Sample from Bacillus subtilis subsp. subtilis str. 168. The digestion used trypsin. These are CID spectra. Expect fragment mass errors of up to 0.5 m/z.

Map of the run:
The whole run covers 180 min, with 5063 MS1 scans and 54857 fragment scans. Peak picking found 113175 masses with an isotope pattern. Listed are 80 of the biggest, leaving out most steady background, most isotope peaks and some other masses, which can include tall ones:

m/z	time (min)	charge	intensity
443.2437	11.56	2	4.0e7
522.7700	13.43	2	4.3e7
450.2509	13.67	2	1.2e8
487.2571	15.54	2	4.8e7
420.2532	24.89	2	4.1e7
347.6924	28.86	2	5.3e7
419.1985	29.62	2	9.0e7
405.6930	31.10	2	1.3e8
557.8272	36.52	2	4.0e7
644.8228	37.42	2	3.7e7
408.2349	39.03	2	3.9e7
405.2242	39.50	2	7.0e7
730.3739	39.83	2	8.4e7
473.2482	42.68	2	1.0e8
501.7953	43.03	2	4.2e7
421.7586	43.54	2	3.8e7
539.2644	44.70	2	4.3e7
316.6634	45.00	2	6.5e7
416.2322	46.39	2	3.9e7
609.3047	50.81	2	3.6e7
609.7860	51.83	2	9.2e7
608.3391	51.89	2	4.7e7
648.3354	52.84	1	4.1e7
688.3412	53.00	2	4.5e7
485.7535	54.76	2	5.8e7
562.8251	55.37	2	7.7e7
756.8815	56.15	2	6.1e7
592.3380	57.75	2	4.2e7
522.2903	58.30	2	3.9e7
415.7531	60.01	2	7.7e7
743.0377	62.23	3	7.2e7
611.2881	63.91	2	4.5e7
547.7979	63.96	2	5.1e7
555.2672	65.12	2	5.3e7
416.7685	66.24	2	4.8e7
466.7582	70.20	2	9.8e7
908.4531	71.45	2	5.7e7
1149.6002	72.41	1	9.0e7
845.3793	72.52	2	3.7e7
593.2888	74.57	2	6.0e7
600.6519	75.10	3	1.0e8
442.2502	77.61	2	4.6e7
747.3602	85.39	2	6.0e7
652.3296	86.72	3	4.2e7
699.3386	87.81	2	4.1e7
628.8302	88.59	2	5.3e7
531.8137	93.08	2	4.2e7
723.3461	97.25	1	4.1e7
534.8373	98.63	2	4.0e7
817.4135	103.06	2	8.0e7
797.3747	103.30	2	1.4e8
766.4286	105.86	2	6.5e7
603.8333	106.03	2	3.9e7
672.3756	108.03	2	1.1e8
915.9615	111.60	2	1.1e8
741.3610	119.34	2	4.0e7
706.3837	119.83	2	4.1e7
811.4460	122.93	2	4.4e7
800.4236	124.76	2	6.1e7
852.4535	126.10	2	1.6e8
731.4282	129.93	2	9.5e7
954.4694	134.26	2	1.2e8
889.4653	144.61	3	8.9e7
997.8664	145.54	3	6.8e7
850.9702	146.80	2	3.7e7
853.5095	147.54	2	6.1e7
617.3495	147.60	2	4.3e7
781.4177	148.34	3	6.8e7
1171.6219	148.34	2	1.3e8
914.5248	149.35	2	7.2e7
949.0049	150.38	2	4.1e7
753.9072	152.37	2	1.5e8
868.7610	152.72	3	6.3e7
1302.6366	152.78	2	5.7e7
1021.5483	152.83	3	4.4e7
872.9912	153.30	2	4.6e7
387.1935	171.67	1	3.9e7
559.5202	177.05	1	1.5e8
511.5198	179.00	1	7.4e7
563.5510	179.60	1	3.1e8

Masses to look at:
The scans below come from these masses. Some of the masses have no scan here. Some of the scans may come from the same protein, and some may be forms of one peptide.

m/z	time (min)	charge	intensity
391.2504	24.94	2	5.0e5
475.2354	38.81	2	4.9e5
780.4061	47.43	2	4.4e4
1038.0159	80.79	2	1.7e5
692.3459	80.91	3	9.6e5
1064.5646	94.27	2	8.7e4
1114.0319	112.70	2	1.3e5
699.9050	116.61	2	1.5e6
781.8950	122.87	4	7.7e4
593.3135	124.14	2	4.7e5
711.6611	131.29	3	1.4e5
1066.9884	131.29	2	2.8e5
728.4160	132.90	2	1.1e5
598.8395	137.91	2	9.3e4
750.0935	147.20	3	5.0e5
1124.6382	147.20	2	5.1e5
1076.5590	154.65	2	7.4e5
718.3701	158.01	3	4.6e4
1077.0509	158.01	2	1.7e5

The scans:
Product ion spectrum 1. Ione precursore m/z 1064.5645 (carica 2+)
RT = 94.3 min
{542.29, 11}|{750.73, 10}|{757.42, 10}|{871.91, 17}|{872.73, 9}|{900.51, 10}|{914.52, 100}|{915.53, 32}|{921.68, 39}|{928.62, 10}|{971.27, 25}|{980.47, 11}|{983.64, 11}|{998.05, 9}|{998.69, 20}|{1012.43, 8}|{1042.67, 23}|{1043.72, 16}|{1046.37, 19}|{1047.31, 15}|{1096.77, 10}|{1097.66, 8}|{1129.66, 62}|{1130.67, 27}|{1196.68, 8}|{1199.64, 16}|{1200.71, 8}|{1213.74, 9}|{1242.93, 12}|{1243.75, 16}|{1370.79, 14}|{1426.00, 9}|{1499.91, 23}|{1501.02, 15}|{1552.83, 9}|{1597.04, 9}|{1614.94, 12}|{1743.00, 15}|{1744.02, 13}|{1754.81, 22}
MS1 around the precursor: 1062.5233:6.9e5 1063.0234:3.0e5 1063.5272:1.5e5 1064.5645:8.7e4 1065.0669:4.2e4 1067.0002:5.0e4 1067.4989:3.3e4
Leading candidate: GEVVGADEQISKPEISDLIK isolated at M+1 (99%)
Peak identities: y13(2+) at 750.73, b8 at 757.42, y16(2+) at 871.91, y8 at 914.52, y8 iso1 at 915.53, y17(2+) at 921.68, y18(2+) at 971.27, b10-H2O at 980.47, b10 at 998.69, y9 at 1042.67, y9 iso1 at 1043.72, y10 at 1129.66, y10 iso1 at 1130.67, b12-NH3 at 1196.68, b12 at 1213.74, y11 at 1242.93, y12 at 1370.79, y13 at 1499.91, y13 iso1 at 1501.02, b15 at 1552.83, y14 at 1614.94, y16 at 1743.00, y16 iso1 at 1744.02, b17 at 1754.81

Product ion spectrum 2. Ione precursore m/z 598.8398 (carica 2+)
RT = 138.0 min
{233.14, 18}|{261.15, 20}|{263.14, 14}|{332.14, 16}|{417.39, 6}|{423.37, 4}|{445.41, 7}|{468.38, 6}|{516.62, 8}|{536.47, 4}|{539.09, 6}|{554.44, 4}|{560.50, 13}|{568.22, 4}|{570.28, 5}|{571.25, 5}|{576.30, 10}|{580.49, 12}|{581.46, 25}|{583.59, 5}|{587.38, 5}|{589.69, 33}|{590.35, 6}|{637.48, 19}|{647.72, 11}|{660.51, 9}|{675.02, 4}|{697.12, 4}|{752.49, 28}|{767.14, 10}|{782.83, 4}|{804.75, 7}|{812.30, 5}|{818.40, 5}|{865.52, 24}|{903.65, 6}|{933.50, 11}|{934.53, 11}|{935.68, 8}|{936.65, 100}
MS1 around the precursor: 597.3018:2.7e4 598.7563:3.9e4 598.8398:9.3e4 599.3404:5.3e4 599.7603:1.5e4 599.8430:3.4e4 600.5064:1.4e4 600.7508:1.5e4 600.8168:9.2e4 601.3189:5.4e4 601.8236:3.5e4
Leading candidate: FLALDPFVFK (99%)
Peak identities: a2 at 233.14, b2 at 261.15, b3 at 332.14, a4 at 417.39, b4 at 445.41, b5 at 560.50, parent-H2O(2+) at 589.69, y5 at 637.48, y6 at 752.49, y7 at 865.52, b8 at 903.65, y8 at 936.65

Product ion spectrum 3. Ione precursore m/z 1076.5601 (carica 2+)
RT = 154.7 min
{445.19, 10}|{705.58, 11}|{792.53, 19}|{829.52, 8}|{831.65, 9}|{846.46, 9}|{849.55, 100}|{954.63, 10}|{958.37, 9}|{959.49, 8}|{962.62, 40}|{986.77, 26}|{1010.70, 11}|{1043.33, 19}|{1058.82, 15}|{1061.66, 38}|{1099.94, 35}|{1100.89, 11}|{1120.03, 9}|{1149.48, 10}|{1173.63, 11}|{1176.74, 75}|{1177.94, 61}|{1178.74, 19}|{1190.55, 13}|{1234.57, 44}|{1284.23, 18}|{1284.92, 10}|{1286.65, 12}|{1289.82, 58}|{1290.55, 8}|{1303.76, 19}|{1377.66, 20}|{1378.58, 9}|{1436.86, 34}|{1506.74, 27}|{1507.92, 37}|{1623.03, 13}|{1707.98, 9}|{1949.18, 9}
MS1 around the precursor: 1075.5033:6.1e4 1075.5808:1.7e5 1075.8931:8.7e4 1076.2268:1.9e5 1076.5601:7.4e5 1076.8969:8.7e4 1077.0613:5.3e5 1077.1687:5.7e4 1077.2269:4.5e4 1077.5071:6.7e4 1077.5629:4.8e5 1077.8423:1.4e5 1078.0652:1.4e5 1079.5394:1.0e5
Leading candidate: LMNGNDAFLDVIGSFIQLGK (99%)
Peak identities: y4 at 445.19, y6 at 705.58, y7 at 792.53, b8-NH3 at 846.46, y8 at 849.55, y18(2+) at 954.63, b9-H2O at 958.37, y9 at 962.62, y10 at 1061.66, b11-NH3 at 1173.63, y11 at 1176.74, y11 iso1 at 1177.94, b11 at 1190.55, b12-NH3 at 1286.65, y12 at 1289.82, b12 at 1303.76, y13 at 1436.86, y14 at 1507.92, y15 at 1623.03, b16 at 1707.98, b18 at 1949.18

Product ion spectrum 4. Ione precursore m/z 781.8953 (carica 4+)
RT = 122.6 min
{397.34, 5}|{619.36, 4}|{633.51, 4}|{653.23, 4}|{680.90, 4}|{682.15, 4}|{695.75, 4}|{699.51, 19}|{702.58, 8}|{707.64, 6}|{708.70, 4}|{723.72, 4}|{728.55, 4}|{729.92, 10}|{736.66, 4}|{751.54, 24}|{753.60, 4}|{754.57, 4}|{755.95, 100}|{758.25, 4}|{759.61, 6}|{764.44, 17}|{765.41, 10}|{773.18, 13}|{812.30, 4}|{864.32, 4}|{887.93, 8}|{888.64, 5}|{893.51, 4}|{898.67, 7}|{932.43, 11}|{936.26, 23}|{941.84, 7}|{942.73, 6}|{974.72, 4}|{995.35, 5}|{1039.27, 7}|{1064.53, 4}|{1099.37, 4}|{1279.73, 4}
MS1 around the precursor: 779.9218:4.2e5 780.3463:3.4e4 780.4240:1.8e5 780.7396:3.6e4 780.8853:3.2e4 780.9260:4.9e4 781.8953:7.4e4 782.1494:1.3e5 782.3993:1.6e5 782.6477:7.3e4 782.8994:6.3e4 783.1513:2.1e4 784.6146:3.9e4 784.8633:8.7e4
Leading candidate: no peptide assigned

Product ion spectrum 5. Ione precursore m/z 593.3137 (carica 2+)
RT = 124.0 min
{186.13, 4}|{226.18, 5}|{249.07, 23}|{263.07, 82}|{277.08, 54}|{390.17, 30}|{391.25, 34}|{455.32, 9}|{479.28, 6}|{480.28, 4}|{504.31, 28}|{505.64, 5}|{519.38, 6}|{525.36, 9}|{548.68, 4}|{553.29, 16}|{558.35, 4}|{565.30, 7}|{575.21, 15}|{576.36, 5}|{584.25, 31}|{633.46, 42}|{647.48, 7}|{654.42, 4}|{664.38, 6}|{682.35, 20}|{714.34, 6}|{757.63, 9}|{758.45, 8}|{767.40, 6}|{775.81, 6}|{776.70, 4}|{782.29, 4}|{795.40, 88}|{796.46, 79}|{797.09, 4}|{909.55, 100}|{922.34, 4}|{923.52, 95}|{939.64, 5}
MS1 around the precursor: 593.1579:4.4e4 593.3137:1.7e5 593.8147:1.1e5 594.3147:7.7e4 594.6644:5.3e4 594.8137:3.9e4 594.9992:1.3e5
Leading candidate: FELYELKPF (99%)
Peak identities: a2 at 249.07, y2 at 263.07, b2 at 277.08, b3 at 390.17, y3 at 391.25, y7(2+) at 455.32, y4 at 504.31, a4 at 525.36, b4 at 553.29, parent-H2O(2+) at 584.25, y5 at 633.46, a5 at 654.42, b5-H2O at 664.38, b5 at 682.35, a6 at 767.40, b6 at 795.40, y6 at 796.46, y7 at 909.55, b7 at 923.52

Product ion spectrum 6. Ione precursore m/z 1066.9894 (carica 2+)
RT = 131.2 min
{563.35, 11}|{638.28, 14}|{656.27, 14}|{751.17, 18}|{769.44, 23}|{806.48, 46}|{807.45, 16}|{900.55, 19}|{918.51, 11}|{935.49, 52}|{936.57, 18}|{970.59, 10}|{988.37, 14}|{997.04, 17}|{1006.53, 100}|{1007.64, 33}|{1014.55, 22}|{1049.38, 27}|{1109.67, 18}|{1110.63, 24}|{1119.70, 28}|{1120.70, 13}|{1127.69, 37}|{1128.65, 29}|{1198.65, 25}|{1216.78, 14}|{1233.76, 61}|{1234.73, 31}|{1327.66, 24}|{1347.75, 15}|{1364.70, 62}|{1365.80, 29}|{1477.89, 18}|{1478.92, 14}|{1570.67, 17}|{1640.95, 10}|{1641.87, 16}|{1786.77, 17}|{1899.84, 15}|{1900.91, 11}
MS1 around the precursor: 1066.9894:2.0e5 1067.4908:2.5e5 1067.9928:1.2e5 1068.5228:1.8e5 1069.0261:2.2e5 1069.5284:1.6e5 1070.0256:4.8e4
Leading candidate: EAYEYIMNLAENETDLSK (99%)
Peak identities: y5 at 563.35, b5-H2O at 638.28, b5 at 656.27, b6 at 769.44, y7 at 806.48, y7 iso1 at 807.45, b7 at 900.55, y8-NH3 at 918.51, y8 at 935.49, y8 iso1 at 936.57, y9 at 1006.53, y9 iso1 at 1007.64, b8 at 1014.55, b9-H2O at 1109.67, b9-NH3 at 1110.63, y10 at 1119.70, y10 iso1 at 1120.70, b9 at 1127.69, b9 iso1 at 1128.65, b10 at 1198.65, y11 at 1233.76, y11 iso1 at 1234.73, b11 at 1327.66, y12-NH3 at 1347.75, y12 at 1364.70, y12 iso1 at 1365.80, y13 at 1477.89, y13 iso1 at 1478.92, b13 at 1570.67, y14 at 1640.95, b15 at 1786.77, b16 at 1899.84, b16 iso1 at 1900.91

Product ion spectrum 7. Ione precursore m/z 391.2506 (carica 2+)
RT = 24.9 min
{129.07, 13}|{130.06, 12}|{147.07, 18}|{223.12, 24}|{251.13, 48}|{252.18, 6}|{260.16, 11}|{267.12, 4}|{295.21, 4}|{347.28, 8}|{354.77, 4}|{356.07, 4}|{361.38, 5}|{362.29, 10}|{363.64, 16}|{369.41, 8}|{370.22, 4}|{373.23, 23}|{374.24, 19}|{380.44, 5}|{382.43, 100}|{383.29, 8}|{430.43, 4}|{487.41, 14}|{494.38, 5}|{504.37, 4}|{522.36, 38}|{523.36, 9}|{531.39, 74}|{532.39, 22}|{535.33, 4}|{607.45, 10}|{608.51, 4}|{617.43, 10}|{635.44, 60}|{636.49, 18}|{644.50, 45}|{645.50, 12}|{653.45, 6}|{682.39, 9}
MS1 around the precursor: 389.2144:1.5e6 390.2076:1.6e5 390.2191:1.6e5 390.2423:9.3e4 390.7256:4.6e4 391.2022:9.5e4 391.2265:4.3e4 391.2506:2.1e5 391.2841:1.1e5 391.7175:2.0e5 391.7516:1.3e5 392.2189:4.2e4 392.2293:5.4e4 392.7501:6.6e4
Leading candidate: HLTGIIK (99%)
Peak identities: y1-H2O at 129.07, y1 at 147.07, a2 at 223.12, b2 at 251.13, y2 at 260.16, y3 at 373.23, parent-H2O(2+) at 382.43, y4 at 430.43, a5 at 494.38, b5-H2O at 504.37, b5 at 522.36, b5 iso1 at 523.36, y5 at 531.39, y5 iso1 at 532.39, a6 at 607.45, b6-H2O at 617.43, b6 at 635.44, b6 iso1 at 636.49, y6 at 644.50, y6 iso1 at 645.50

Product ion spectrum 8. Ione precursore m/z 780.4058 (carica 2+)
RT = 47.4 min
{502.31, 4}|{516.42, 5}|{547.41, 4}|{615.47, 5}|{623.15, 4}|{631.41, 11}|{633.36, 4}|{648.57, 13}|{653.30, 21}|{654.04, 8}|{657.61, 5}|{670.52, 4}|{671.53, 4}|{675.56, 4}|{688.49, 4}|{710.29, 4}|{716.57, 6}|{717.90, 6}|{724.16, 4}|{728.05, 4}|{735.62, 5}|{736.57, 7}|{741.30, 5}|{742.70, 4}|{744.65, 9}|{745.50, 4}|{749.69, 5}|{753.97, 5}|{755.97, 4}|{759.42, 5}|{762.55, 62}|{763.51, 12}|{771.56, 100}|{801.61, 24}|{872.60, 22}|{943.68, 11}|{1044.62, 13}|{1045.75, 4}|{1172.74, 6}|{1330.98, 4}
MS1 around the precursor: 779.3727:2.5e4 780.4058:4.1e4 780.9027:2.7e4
Leading candidate: QTSAQTAAGLEQLNK (99%)
Peak identities: y4 at 502.31, b5 at 516.42, y5 at 631.41, b7-H2O at 670.52, b7-NH3 at 671.53, b7 at 688.49, y14(2+) at 716.57, y6 at 744.65, y6 iso1 at 745.50, b8 at 759.42, parent-H2O(2+) at 771.56, y7 at 801.61, y8 at 872.60, y9 at 943.68, y10 at 1044.62, y10 iso1 at 1045.75, y11 at 1172.74

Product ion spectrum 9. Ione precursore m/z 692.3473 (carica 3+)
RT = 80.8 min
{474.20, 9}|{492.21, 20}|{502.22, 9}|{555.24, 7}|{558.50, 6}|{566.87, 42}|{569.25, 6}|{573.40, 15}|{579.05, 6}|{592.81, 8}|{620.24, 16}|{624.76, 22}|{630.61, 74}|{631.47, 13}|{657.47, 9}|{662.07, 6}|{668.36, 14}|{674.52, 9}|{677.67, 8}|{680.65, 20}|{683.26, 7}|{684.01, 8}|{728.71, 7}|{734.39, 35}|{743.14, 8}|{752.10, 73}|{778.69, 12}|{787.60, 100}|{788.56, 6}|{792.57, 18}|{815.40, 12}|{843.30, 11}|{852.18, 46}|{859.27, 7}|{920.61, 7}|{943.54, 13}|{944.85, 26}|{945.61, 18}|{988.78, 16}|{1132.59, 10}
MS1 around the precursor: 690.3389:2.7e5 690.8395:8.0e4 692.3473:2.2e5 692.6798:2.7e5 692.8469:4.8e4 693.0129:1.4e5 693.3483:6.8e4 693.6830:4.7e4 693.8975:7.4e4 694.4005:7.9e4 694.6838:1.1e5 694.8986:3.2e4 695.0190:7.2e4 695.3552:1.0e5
Leading candidate: VSWEAIEKPTSLNQGMER (99%)
Peak identities: y4-H2O at 474.20, y4 at 492.21, b4 at 502.22, b5-H2O at 555.24, y10(2+) at 566.87, b5 at 573.40, y5 at 620.24, y16(3+) or y11(2+) at 630.61, b6-H2O at 668.36, b13(2+) at 728.71, y6 at 734.39, y13-H2O(2+) at 743.14, y13(2+) at 752.10, y14(2+) at 787.60, b14(2+) at 792.57, b7 at 815.40, y15(2+) at 852.18, b8 at 943.54, y16(2+) at 944.85, y17(2+) at 988.78, y10 at 1132.59

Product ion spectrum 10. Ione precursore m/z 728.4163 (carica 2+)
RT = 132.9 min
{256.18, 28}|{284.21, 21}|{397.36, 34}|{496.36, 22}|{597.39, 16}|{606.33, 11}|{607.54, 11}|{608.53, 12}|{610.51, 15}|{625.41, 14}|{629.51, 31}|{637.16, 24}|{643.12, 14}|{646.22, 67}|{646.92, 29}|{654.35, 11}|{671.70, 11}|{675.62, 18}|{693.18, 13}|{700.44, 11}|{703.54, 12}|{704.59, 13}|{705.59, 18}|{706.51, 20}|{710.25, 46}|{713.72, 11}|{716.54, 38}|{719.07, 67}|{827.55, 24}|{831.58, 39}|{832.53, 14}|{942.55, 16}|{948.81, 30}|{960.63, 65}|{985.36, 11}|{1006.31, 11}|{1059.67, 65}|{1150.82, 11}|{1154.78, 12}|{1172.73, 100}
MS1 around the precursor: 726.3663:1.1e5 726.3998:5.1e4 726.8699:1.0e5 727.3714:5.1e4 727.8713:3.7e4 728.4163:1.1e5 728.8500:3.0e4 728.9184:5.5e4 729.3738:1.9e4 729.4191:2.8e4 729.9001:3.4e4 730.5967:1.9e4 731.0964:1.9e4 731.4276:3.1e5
Leading candidate: (cam)-LIIVEDSPLLMR (45%)
Peak identities: a2 at 256.18, b2 at 284.21, b3 at 397.36, b4 at 496.36, a5 at 597.39, b5 at 625.41, y5 at 629.51, y6 at 716.54, parent-H2O(2+) at 719.07, b7 at 827.55, y7 at 831.58, y7 iso1 at 832.53, y8-H2O at 942.55, y8 at 960.63, y9 at 1059.67, b10 at 1150.82, y10-H2O at 1154.78, y10 at 1172.73

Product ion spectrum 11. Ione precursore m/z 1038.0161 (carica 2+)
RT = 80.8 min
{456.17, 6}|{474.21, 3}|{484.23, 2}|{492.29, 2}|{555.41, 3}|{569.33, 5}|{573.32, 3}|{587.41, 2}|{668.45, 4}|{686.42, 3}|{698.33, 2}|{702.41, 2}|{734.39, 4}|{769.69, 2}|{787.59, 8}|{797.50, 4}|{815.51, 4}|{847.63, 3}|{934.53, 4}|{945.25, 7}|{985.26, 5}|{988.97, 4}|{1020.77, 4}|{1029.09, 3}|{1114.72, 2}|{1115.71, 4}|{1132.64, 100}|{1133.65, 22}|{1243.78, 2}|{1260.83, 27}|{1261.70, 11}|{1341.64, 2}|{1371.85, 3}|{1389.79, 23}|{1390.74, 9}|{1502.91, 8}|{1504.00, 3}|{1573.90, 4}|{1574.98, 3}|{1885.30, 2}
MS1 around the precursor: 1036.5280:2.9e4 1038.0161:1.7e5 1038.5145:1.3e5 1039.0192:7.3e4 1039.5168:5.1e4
Same neutral mass as scan 9, at another charge and at about the same time. Shared peaks include scan 9's b5, b7, y4, y6, y10 and y16(2+).
Leading candidate: VSWEAIEKPTSLNQGMER (99%)
Peak identities: b4-H2O at 484.23, y4 at 492.29, b5-H2O at 555.41, b5 at 573.32, b6-H2O at 668.45, b6 at 686.42, y6 at 734.39, y14(2+) or a7 at 787.59, b7-H2O at 797.50, b7 at 815.51, y7 at 847.63, y8 at 934.53, y16(2+) at 945.25, parent-H2O(2+) at 1029.09, y10-H2O at 1114.72, y10-NH3 at 1115.71, y10 at 1132.64, y10 iso1 at 1133.65, y11-NH3 at 1243.78, y11 at 1260.83, y11 iso1 at 1261.70, y12-H2O at 1371.85, y12 at 1389.79, y12 iso1 at 1390.74, y13 at 1502.91, y13 iso1 at 1504.00, y14 at 1573.90, y14 iso1 at 1574.98

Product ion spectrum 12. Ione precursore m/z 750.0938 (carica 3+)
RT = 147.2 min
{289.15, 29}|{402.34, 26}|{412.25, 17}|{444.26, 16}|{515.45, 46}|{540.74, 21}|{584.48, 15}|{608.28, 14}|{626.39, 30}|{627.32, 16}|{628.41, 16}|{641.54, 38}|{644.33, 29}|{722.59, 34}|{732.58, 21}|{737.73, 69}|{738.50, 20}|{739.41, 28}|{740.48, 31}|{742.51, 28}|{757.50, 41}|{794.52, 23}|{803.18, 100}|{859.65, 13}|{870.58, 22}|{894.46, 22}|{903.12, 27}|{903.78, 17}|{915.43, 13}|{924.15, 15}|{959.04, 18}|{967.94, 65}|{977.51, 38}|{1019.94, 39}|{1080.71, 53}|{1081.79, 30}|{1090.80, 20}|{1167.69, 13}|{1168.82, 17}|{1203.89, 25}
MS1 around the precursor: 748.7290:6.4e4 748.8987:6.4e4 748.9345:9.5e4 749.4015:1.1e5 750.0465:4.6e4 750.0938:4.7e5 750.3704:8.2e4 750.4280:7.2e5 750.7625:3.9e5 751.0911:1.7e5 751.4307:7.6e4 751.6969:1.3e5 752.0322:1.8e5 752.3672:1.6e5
Leading candidate: NSIESLLPLNSPIQNILINR (99%)
Peak identities: y2 at 289.15, y3 at 402.34, b4 at 444.26, y4 at 515.45, y10(2+) at 584.48, b6-H2O at 626.39, y11(2+) at 641.54, b6 at 644.33, b7-H2O at 739.41, b7-NH3 at 740.48, y6 at 742.51, b7 at 757.50, y14(2+) at 803.18, y15(2+) at 859.65, y7 at 870.58, y16(2+) at 903.12, b17(2+) at 924.15, y17(2+) at 967.94, y9 at 1080.71, y9 iso1 at 1081.79, y10 at 1167.69, b11 at 1168.82

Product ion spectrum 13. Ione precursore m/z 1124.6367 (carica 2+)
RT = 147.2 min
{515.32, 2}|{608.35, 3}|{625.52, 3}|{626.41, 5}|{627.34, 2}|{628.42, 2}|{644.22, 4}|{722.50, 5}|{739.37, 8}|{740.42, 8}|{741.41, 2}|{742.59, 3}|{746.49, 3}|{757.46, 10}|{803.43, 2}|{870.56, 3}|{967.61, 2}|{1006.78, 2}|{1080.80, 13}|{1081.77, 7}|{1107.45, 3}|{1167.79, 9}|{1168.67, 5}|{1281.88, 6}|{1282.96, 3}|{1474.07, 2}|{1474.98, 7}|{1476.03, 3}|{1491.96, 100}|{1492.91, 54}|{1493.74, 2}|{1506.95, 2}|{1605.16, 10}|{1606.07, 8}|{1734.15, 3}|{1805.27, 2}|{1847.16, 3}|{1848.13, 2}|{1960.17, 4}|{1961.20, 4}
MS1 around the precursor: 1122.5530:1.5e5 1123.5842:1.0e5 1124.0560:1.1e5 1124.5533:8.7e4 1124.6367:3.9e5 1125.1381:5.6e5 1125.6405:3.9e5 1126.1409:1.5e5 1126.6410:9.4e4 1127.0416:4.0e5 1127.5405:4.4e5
Same neutral mass as scan 12, in a different charge state and at about the same time. Shared peaks include scan 12's b7, y4, y6, y7, y9 and y10.
Leading candidate: NSIESLLPLNSPIQNILINR (99%)
Peak identities: y4 at 515.32, b6-H2O at 626.41, b7-H2O at 739.37, b7-NH3 at 740.42, b7-NH3 iso1 at 741.41, y6 at 742.59, y13(2+) at 746.49, b7 at 757.46, y7 at 870.56, b9 at 967.61, y9 at 1080.80, y10 at 1167.79, y11 at 1281.88, y11 iso1 at 1282.96, y13-H2O at 1474.07, y13-NH3 at 1474.98, y13-NH3 iso1 at 1476.03, y13 at 1491.96, y13 iso1 at 1492.91, b14 at 1506.95, y14 at 1605.16, y14 iso1 at 1606.07, b16 at 1734.15, y16 at 1805.27, b17 at 1847.16, b17 iso1 at 1848.13, b18 at 1960.17, b18 iso1 at 1961.20

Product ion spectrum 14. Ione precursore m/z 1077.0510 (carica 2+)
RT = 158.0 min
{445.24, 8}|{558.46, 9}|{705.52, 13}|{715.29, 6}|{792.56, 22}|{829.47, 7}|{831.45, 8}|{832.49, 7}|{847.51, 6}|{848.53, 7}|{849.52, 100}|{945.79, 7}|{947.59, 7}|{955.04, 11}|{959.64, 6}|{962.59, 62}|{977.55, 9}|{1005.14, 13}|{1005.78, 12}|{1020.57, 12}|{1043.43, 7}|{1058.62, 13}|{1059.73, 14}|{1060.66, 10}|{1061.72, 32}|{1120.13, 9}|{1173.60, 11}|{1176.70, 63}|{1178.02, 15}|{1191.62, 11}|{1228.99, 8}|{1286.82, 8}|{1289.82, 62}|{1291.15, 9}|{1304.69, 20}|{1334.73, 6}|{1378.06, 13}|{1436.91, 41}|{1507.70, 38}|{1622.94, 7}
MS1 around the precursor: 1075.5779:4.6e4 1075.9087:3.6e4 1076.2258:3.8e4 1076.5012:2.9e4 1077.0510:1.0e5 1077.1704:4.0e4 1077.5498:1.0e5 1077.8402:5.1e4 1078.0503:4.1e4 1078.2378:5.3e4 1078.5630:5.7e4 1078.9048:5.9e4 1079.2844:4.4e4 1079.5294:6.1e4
Relative to scan 3, the neutral mass is about 0.98 Da heavier. The peaks in common include that scan's y8, y9, y10, y11, y12, y13, y15 and y18(2+).
Leading candidate: LMN(deam)GNDAFLDVIGSFIQLGK (85%) / LMNGN(deam)DAFLDVIGSFIQLGK (10%)
The peaks do not settle the modification site.
Peak identities (top candidate): y4 at 445.24, y5 at 558.46, y6 at 705.52, y7 at 792.56, y8-H2O at 831.45, b8-NH3 at 847.51, y8 at 849.52, y18(2+) at 955.04, b9-H2O at 959.64, y9 at 962.59, b9 at 977.55, y19(2+) at 1020.57, y10 at 1061.72, b11-H2O at 1173.60, y11 at 1176.70, b11 at 1191.62, b12-H2O at 1286.82, y12 at 1289.82, b12 at 1304.69, y13 at 1436.91, y15 at 1622.94

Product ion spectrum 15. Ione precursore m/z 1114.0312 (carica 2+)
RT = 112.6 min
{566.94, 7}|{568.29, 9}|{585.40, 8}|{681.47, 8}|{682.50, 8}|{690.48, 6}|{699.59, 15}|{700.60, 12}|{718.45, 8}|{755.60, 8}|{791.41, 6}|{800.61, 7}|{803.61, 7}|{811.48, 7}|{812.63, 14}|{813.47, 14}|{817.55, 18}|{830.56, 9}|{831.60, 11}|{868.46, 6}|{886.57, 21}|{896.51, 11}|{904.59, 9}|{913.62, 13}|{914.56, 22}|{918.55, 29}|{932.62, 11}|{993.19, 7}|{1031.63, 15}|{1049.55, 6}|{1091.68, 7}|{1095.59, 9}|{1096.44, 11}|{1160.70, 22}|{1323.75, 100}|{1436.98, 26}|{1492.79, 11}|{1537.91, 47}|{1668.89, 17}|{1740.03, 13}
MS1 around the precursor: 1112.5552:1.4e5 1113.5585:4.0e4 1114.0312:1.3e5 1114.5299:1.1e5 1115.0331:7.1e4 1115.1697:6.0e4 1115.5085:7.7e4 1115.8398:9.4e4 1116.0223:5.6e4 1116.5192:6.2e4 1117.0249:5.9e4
Leading candidate: AGSSGQAMTIYELTDEDALVR (99%)
Peak identities: b8 at 690.48, b9 at 791.41, y7-NH3 at 800.61, y7 at 817.55, b10-H2O at 886.57, b10 at 904.59, y8 at 918.55, y9 at 1031.63, b11-H2O at 1049.55, y10 at 1160.70, y11 at 1323.75, y12 at 1436.98, y13 at 1537.91, y14 at 1668.89, y15 at 1740.03

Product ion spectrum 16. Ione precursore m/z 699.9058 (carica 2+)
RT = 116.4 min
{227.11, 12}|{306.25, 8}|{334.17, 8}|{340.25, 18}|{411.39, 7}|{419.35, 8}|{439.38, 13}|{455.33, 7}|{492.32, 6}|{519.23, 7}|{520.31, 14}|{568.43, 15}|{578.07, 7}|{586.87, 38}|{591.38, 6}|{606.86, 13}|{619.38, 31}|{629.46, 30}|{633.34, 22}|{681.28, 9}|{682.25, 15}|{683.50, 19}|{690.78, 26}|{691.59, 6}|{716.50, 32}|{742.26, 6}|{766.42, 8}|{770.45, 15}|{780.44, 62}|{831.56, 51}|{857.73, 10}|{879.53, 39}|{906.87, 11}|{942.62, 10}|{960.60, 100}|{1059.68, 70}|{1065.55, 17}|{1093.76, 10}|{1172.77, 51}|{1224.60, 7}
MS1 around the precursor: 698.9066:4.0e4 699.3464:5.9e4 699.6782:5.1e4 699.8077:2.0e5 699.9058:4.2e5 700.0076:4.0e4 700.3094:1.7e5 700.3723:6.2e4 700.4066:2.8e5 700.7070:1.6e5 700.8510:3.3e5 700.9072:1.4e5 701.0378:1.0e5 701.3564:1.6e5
Leading candidate: LIIVEDSPLLMR (99%)
Peak identities: b2 at 227.11, y2 at 306.25, b3 at 340.25, a4 at 411.39, y3 at 419.35, b4 at 439.38, b5 at 568.43, y10-H2O(2+) at 578.07, y10(2+) at 586.87, y5 at 629.46, b6 at 683.50, parent-H2O(2+) at 690.78, y6 at 716.50, b7 at 770.45, y7 at 831.56, y8-H2O at 942.62, y8 at 960.60, y9 at 1059.68, b10 at 1093.76, y10 at 1172.77

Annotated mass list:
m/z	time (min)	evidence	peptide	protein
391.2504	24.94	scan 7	HLTGIIK	cheV
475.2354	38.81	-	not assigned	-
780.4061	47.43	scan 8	QTSAQTAAGLEQLNK	yhaN
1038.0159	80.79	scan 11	VSWEAIEKPTSLNQGMER	cheV
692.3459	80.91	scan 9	VSWEAIEKPTSLNQGMER	cheV
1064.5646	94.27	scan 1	GEVVGADEQISKPEISDLIK isolated at M+1	cheV
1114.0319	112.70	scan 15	AGSSGQAMTIYELTDEDALVR	cshB
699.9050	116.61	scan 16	LIIVEDSPLLMR	cheV
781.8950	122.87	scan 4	not assigned	-
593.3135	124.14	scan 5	FELYELKPF	cshB
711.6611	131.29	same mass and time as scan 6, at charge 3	EAYEYIMNLAENETDLSK	cheV
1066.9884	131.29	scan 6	EAYEYIMNLAENETDLSK	cheV
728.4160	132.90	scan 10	(cam)-LIIVEDSPLLMR (only a guess)	cheV, if the peptide is right
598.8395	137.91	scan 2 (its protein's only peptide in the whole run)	FLALDPFVFK	catD (rests on one peptide)
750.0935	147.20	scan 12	NSIESLLPLNSPIQNILINR	hepS
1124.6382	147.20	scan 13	NSIESLLPLNSPIQNILINR	hepS
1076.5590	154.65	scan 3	LMNGNDAFLDVIGSFIQLGK	hepS
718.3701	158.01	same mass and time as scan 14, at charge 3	LMN(deam)GNDAFLDVIGSFIQLGK (site uncertain)	hepS
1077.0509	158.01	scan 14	LMN(deam)GNDAFLDVIGSFIQLGK (site uncertain)	hepS

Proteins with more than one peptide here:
- Scans 1, 6, 7, 9, 11 and 16: 5 peptides of Chemotaxis protein CheV (cheV, P37599). These scans cover residues 110-134, 177-188, 210-227 and 276-295 of its 303 residues. Scan 10 may belong here too.
- Scans 3, 12, 13 and 14: 2 peptides of Heptaprenyl diphosphate synthase component 1 (hepS, P31112). These scans cover residues 181-200 and 215-234 of its 251 residues.
- Scans 5 and 15: 2 peptides of DEAD-box ATP-dependent RNA helicase CshB (cshB, P54475). These scans cover residues 6-14 and 339-359 of its 438 residues.